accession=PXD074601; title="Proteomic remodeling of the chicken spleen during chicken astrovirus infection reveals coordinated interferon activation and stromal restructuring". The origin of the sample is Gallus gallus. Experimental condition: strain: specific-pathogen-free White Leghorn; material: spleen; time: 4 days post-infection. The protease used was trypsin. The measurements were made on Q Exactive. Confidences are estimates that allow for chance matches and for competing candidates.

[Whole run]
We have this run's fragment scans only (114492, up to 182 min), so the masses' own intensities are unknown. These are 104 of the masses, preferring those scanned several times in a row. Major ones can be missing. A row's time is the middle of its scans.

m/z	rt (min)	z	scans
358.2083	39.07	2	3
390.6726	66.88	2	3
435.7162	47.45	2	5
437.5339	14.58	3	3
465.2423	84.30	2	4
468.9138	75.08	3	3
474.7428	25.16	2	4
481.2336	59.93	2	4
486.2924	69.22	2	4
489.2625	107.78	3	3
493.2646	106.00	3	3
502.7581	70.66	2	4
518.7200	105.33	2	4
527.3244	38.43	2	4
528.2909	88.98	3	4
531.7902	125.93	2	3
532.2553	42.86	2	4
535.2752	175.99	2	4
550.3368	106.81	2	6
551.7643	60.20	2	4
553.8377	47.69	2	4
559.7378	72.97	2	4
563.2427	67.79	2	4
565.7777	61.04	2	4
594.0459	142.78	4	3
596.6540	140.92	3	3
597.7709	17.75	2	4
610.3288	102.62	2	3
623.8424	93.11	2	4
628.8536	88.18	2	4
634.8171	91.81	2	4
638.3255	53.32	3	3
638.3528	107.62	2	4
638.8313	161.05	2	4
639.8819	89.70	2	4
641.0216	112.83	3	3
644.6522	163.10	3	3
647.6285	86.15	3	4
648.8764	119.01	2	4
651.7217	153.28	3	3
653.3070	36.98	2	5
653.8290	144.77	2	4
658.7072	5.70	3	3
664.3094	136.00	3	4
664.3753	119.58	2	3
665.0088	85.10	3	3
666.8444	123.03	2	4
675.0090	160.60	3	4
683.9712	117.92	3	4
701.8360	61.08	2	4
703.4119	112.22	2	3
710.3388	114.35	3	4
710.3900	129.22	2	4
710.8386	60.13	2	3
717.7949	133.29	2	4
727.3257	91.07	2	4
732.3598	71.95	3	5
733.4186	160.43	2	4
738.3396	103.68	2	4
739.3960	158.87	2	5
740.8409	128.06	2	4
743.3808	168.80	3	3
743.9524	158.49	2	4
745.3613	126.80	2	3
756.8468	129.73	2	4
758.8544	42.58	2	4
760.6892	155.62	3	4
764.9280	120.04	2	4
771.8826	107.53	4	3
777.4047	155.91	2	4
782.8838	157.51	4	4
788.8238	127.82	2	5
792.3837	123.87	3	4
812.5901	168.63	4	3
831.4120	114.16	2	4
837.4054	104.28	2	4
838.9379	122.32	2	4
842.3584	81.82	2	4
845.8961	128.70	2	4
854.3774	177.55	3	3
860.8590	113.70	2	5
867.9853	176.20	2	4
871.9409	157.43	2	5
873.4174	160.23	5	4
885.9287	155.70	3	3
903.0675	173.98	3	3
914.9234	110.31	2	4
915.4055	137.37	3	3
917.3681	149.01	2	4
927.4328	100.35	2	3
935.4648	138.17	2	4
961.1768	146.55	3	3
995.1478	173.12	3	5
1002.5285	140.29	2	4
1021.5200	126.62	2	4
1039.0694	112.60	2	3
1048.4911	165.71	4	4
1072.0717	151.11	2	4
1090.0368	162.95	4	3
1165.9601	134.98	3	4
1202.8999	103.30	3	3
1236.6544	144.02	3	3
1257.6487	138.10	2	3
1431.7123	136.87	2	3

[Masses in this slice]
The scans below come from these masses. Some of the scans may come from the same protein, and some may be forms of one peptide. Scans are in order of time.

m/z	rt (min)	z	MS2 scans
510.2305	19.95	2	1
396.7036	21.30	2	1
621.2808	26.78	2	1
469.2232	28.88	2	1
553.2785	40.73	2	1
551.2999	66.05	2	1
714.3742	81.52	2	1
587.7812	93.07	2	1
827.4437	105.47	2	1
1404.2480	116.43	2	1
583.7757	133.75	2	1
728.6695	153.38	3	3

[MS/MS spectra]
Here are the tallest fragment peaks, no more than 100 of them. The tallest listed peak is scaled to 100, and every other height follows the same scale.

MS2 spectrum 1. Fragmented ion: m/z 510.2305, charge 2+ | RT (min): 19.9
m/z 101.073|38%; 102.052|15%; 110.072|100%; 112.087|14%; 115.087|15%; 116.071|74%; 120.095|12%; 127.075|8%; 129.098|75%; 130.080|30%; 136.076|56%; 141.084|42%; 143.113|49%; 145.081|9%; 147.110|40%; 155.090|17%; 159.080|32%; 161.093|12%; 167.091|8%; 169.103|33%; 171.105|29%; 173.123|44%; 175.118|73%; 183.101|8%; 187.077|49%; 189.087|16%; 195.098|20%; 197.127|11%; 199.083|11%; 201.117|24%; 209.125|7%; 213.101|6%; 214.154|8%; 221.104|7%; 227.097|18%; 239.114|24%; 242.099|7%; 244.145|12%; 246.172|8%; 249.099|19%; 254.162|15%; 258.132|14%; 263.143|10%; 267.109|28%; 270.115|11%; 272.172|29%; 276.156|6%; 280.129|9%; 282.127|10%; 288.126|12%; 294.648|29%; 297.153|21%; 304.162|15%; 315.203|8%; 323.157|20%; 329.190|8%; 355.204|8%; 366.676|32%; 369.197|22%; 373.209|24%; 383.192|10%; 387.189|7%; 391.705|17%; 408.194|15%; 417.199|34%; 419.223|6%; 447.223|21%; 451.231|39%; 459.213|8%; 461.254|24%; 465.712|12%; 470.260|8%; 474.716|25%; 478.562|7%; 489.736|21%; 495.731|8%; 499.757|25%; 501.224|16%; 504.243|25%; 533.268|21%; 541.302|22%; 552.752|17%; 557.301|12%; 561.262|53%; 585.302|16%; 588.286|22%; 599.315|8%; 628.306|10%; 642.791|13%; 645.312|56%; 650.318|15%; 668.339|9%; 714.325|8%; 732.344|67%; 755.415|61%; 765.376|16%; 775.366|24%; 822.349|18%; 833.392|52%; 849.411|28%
ID: ADTSGHFER
Certainty: 99%
Peaks accounted for: imm H = 110.072 | y1 = 175.118 | y6 = 732.344 | y5 = 645.312 | y7 = 833.392 | y3 = 451.231 | y7^2 = 417.199 | y6^2 = 366.676 | y4^2 = 294.648 | y8^2 = 474.716 | y4 = 588.286 | y5^2 = 323.157 | precursor-H2O^2 = 501.224 | y7-H2O^2 = 408.194 | y2 = 304.162 | imm R-NH3 = 112.087 | y8-H2O^2 = 465.712

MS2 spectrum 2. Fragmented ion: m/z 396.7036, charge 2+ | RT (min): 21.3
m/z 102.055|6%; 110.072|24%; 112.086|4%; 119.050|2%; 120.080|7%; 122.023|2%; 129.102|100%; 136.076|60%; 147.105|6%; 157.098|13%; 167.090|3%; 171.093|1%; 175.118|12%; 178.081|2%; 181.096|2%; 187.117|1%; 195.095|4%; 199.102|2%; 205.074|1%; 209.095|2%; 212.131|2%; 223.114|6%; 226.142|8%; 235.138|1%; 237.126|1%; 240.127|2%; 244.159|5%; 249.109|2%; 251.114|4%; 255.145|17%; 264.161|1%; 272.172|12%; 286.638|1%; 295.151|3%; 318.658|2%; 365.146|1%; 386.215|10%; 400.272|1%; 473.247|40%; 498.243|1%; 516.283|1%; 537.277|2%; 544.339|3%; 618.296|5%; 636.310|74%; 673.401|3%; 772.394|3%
ID: GVYSNPR
Certainty: 99%
Peaks accounted for: a2 = 129.102 | y5 = 636.310 | imm Y = 136.076 | y4 = 473.247 | y2-NH3 = 255.145 | b2 = 157.098 | y1 = 175.118 | y2 = 272.172 | y3 = 386.215 | imm R-NH3 = 112.086 | y5^2 = 318.658 | y4^2 = 237.126 | YSN internal = 365.146

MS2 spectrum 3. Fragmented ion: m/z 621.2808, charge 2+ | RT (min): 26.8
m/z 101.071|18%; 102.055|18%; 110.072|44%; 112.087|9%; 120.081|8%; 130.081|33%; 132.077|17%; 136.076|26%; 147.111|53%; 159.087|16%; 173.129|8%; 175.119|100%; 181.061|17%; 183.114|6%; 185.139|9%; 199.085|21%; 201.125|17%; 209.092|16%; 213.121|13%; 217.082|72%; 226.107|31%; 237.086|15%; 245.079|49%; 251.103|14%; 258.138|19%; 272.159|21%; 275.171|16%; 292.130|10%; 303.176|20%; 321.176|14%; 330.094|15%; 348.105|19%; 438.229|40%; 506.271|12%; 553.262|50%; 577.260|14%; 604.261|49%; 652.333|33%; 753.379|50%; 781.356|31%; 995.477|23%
ID: DENQTVDYQK as its M+2 isotope
Certainty: 99%
Peaks accounted for: a2 = 217.082 | y1 = 147.111 | y4 = 553.262 | y6 = 753.379 | b2 = 245.079 | y3 = 438.229 | y5 = 652.333 | imm Y = 136.076 | y8 = 995.477 | imm E = 102.055 | imm Q = 101.071 | y2 = 275.171

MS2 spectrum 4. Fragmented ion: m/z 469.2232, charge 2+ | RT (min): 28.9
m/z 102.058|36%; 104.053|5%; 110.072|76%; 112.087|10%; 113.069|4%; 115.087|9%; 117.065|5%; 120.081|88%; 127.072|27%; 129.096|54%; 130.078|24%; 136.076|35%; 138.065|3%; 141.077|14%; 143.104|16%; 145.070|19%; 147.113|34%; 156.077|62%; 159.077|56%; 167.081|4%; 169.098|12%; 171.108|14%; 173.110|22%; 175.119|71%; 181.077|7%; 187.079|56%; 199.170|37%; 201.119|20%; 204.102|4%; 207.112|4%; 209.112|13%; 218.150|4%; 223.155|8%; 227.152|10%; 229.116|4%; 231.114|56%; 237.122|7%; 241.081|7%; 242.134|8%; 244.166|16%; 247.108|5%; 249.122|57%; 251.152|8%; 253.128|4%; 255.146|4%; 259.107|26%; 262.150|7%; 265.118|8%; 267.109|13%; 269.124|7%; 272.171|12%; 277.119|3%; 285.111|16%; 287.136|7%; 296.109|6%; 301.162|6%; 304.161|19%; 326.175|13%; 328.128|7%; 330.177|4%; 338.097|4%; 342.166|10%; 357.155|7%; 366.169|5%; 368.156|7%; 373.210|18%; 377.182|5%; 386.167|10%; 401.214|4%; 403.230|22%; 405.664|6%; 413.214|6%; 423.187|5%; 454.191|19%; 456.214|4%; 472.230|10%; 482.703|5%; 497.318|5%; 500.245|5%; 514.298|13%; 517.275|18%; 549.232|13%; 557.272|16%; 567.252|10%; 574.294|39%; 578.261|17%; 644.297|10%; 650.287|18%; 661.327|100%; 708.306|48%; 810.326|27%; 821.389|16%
ID: EFSGNVER
Certainty: 99%
Peaks accounted for: y6 = 661.327 | imm F = 120.081 | y1 = 175.119 | a2 = 249.122 | y5 = 574.294 | b2-H2O = 259.107 | y3 = 403.230 | y2 = 304.161 | y4 = 517.275 | y5-NH3 = 557.272 | imm R-NH3 = 112.087 | y6-NH3 = 644.297 | y2-NH3 = 287.136 | y4-NH3 = 500.245 | b2 = 277.119

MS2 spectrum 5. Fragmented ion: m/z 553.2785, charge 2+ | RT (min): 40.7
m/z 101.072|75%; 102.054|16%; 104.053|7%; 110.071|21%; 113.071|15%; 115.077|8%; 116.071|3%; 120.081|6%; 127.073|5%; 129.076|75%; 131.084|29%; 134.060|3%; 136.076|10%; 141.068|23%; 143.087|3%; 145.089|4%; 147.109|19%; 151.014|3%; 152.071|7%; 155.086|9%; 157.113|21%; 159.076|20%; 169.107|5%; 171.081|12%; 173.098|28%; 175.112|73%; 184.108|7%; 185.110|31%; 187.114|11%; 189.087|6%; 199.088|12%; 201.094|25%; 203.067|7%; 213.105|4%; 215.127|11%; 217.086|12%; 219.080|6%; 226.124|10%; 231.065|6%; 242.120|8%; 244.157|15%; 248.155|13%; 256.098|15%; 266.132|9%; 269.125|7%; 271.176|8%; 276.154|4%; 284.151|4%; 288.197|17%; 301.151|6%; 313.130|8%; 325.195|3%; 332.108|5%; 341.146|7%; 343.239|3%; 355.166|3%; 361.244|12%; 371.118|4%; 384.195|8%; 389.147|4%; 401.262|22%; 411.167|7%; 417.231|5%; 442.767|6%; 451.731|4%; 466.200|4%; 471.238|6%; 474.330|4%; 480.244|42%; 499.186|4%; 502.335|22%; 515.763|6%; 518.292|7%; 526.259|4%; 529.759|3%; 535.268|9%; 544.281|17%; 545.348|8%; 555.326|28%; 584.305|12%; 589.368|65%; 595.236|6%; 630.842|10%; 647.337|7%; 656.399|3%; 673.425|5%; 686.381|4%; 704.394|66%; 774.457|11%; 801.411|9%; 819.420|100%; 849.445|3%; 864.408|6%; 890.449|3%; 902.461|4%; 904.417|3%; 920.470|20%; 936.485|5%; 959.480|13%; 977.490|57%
ID: GAGTDDSTLIR
Certainty: 99%
Peaks accounted for: y7 = 819.420 | a2 = 101.072 | y6 = 704.394 | y5 = 589.368 | y9 = 977.490 | y9-H2O^2 = 480.244 | y4 = 502.335 | y8 = 920.470 | y9-H2O = 959.480 | y7-H2O = 801.411 | y2-NH3 = 271.176 | b4-H2O = 269.125 | y10-H2O^2 = 515.763 | TDD internal = 332.108 | y8-H2O = 902.461 | y8-H2O^2 = 451.731 | y6-H2O = 686.381

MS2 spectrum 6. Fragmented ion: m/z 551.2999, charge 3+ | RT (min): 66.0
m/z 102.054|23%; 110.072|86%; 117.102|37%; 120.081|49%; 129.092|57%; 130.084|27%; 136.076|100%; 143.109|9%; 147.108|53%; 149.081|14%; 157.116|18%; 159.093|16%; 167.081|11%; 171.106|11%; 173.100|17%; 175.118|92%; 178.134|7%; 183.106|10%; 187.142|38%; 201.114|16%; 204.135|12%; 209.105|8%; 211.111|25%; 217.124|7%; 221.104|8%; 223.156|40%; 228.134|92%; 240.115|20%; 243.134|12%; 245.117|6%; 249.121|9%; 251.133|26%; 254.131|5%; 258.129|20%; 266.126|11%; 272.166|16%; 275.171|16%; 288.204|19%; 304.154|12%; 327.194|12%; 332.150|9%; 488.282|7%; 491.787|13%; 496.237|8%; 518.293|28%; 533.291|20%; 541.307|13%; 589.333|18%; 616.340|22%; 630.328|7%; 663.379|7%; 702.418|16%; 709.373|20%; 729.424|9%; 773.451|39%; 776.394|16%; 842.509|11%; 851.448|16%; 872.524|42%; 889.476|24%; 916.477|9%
ID: none found

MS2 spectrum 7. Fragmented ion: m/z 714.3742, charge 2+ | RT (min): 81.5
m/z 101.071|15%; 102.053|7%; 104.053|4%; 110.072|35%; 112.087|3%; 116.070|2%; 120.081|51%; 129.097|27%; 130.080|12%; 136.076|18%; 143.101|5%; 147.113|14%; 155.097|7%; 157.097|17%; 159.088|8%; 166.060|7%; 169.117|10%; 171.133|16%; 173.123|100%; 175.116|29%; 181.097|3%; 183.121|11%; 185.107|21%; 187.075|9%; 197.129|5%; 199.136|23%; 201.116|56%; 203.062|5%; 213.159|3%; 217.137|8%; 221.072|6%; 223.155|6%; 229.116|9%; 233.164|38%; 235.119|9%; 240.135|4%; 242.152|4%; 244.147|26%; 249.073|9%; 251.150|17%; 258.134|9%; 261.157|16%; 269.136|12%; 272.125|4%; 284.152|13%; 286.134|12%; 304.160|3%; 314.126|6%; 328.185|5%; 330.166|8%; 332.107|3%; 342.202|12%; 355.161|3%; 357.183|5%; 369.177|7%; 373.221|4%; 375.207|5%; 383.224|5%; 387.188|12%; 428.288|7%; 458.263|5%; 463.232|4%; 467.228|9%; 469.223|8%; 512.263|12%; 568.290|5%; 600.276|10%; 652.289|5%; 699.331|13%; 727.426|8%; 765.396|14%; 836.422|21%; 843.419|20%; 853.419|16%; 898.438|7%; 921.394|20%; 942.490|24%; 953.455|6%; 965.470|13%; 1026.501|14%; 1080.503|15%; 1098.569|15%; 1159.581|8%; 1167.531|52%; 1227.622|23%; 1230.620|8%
ID: TVEGVVMTVHMPK
Certainty: 99%
Peaks accounted for: imm H = 110.072 | y8 = 942.490 | y11 = 1227.622 | y7 = 843.419 | y10 = 1098.569 | y1 = 147.113 | y4 = 512.263 | b4 = 387.188 | b3 = 330.166 | b4-H2O = 369.177 | y3 = 375.207 | imm M = 104.053 | y8-NH3^2 = 463.232

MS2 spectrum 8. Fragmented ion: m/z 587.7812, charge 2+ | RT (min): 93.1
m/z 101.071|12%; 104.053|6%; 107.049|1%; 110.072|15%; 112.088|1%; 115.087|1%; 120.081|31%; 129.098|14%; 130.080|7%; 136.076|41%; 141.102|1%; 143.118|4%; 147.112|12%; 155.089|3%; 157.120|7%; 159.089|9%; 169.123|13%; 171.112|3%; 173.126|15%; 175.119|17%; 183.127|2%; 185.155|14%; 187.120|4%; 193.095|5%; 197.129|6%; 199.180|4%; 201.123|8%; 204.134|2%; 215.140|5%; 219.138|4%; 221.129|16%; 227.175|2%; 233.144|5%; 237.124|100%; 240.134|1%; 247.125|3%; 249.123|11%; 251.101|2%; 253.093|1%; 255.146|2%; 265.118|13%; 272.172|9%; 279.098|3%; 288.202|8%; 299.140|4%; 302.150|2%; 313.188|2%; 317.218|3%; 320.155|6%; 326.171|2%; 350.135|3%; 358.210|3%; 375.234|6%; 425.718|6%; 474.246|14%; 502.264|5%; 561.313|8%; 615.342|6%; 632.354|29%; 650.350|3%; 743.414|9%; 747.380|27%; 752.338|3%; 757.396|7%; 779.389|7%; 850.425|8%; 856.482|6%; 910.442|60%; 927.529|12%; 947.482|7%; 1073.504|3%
ID: TYYDAWSLR
Certainty: 99%
Peaks accounted for: a2 = 237.124 | y7 = 910.442 | imm Y = 136.076 | y5 = 632.354 | y6 = 747.380 | y1 = 175.119 | b2 = 265.118 | y4 = 561.313 | y2 = 288.202 | SL internal = 201.123 | y3 = 375.234 | y3-NH3 = 358.210 | YD internal = 279.098 | YDA internal = 350.135 | y8 = 1073.504 | YD-CO internal = 251.101 | imm R-NH3 = 112.088
Probable co-eluting peptide: TFALQLTEPR, charge 2, m/z 588.32; its peaks: b2 = 249.123 | y2 = 272.172 | y4 = 502.264 | y5 = 615.342 | y7 = 856.482 | y8 = 927.529

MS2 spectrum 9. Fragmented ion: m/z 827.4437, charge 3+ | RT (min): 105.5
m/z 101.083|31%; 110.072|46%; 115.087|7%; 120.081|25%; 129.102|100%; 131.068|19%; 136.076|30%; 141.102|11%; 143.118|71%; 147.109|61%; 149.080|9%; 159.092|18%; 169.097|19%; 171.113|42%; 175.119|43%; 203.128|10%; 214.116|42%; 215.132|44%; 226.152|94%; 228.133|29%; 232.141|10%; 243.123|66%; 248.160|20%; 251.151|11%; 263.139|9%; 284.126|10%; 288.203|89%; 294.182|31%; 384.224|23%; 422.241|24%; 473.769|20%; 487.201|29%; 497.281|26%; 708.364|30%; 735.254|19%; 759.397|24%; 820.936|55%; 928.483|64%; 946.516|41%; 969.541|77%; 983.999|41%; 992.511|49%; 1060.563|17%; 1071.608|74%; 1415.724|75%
ID: GIVNLQSGAPKPEENPSLNIQFK
Certainty: 90%
Peaks accounted for: y1-H2O = 129.102 | y12 = 1415.724 | a2 = 143.118 | y17^2 = 928.483 | y14^2 = 820.936 | y18^2 = 992.511 | b2 = 171.113 | y18-NH3^2 = 983.999 | y2 = 294.182 | y12^2 = 708.364 | imm F = 120.081 | y3 = 422.241 | b4 = 384.224 | y8^2 = 473.769

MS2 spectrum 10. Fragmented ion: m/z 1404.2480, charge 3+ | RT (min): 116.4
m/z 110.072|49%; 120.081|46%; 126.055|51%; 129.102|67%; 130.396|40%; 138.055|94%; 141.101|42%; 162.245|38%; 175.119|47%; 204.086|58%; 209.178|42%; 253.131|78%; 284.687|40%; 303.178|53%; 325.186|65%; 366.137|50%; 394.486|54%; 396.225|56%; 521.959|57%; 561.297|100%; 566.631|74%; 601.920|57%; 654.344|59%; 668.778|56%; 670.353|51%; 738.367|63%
ID: no peptide assigned

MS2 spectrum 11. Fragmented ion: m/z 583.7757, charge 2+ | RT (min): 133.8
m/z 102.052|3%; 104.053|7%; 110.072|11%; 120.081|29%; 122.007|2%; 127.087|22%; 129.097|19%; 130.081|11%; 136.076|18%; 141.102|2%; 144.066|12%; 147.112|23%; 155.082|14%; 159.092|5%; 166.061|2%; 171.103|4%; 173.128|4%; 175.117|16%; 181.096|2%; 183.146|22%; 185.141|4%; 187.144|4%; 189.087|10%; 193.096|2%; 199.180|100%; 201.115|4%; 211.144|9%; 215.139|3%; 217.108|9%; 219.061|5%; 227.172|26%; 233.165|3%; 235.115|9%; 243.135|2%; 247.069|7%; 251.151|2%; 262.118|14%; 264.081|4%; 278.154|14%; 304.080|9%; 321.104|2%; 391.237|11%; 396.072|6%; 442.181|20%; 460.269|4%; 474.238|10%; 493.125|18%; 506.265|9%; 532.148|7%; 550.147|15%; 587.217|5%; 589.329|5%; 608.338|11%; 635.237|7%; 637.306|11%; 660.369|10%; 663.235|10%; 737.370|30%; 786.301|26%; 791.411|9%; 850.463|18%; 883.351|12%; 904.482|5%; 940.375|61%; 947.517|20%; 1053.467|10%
ID: LLVSMC(mmts)QGNR
Certainty: 90%
Peaks accounted for: a2 = 199.180 | y8 = 940.375 | b2 = 227.172 | y1 = 175.117 | y9 = 1053.467 | y4 = 474.238 | imm M = 104.053

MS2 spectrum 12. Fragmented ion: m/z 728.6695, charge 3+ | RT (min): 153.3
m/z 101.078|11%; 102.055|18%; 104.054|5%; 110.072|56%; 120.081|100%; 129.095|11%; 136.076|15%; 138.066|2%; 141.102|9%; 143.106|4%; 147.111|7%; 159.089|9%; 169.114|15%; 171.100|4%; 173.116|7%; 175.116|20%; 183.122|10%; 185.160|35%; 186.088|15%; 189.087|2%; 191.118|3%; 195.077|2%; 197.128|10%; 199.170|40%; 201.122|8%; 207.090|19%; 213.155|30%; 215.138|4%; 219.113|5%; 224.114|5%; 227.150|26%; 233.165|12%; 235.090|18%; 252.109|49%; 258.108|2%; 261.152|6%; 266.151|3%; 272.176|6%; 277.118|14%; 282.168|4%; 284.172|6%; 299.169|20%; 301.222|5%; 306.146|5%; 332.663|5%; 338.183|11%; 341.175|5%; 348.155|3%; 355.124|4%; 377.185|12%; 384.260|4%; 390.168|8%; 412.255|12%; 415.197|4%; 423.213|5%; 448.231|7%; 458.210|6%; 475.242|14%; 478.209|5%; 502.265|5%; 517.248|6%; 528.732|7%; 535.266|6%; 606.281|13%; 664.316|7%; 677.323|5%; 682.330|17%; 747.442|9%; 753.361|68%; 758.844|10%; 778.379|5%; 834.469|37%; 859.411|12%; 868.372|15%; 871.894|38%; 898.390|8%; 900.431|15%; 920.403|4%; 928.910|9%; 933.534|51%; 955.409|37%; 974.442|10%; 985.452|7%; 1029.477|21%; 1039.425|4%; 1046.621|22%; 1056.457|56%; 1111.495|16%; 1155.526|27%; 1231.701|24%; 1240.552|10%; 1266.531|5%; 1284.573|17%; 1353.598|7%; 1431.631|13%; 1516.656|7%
ID: HNPVSFAFEVTSDFMHYR
Certainty: 99%
Peaks accounted for: imm F = 120.081 | b7 = 753.361 | y8 = 1056.457 | imm H = 110.072 | b2 = 252.109 | y7 = 955.409 | y9 = 1155.526 | b9 = 1029.477 | y1 = 175.116 | imm E = 102.055 | b6 = 682.330 | y10 = 1284.573 | imm Y = 136.076 | y6 = 868.372 | b8 = 900.431 | y3 = 475.242 | FE internal = 277.118 | y4 = 606.281 | b7^2 = 377.185 | y2 = 338.183 | PV internal = 197.128 | VT internal = 201.122 | b6-H2O = 664.316 | b4 = 448.231 | y8^2 = 528.732 | b5-H2O = 517.248 | b5 = 535.266 | y3-NH3 = 458.210 | y7^2 = 478.209 | PVSFA internal = 502.265 | FA internal = 219.113 | a2 = 224.114 | imm M = 104.054 | SFA internal = 306.146 | b6-H2O^2 = 332.663 | y8-NH3 = 1039.425 | FA-CO internal = 191.118 | AFE internal = 348.155 | TS internal = 189.087

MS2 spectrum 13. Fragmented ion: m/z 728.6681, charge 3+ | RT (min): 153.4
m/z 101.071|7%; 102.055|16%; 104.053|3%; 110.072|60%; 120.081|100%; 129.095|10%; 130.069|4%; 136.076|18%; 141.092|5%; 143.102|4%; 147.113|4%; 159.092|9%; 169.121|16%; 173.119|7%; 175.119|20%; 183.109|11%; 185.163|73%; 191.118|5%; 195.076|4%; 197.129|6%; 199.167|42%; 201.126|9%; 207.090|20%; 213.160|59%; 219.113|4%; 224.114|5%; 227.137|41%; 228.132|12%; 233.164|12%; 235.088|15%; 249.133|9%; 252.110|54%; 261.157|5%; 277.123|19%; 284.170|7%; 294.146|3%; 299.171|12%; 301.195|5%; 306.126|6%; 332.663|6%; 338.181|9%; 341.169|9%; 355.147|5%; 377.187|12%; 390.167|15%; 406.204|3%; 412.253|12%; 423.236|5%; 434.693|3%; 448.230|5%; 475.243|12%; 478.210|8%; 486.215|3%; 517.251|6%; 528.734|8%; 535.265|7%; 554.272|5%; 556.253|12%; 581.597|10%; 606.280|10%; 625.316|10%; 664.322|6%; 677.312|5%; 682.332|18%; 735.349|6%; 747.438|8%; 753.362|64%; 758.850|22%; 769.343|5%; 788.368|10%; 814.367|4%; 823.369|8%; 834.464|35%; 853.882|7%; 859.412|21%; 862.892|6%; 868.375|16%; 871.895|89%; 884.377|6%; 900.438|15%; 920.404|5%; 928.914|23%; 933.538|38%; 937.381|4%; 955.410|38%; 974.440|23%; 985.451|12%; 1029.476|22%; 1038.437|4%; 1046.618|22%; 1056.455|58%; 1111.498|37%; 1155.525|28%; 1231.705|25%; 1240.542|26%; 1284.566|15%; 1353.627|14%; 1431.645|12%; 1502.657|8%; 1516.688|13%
Same precursor as scan 12 and at about the same time. The peaks in common include scan 12's y4, y6, y7, y7^2, y8, y8^2, y9 and y10.
ID: HNPVSFAFEVTSDFMHYR
Certainty: 99%
Peaks accounted for: imm F = 120.081 | b7 = 753.362 | imm H = 110.072 | y8 = 1056.455 | b2 = 252.110 | y7 = 955.410 | y9 = 1155.525 | b9 = 1029.476 | y1 = 175.119 | imm Y = 136.076 | b6 = 682.332 | y6 = 868.375 | imm E = 102.055 | y10 = 1284.566 | b8 = 900.438 | b7^2 = 377.187 | y3 = 475.243 | b13 = 1431.645 | y4 = 606.280 | y2 = 338.181 | y8^2 = 528.734 | y7^2 = 478.210 | y12 = 1502.657 | b5 = 535.265 | b5-H2O = 517.251 | PV internal = 197.129 | b6-H2O = 664.322 | b6-H2O^2 = 332.663 | b7-H2O = 735.349 | b4 = 448.230 | FA-CO internal = 191.118 | a2 = 224.114 | FA internal = 219.113 | y8-H2O = 1038.437 | y6^2 = 434.693 | imm M = 104.053

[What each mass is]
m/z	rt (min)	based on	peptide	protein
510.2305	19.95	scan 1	ADTSGHFER	ANXA7
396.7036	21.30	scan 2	GVYSNPR	CTSH
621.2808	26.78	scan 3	DENQTVDYQK as its M+2 isotope	ANXA7
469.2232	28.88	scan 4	EFSGNVER	ANXA7
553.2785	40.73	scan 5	GAGTDDSTLIR	ANXA7
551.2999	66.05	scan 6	unknown	-
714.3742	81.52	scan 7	TVEGVVMTVHMPK	AP3M1
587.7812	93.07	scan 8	TYYDAWSLR	ANXA7
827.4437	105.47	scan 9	GIVNLQSGAPKPEENPSLNIQFK	AP3M1
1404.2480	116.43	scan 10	unknown	-
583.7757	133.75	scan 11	LLVSMC(mmts)QGNR	ANXA7
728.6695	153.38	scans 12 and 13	HNPVSFAFEVTSDFMHYR	CTSH

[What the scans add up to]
- Scans 1, 3, 4, 5, 8 and 11: 6 peptides of Annexin (ANXA7, A0A8V0ZHE1). These scans cover residues 253-261, 307-335, 392-399 and 425-435 of its 482 residues.
- Scans 2, 12 and 13: 2 peptides of Pro-cathepsin H (CTSH, F5CE71). These scans cover residues 240-257 and 259-265 of its 329 residues.
- Scans 7 and 9: 2 peptides of AP-3 complex subunit mu-1 (AP3M1, Q5ZMP7). These scans cover residues 304-316 and 356-378 of its 418 residues.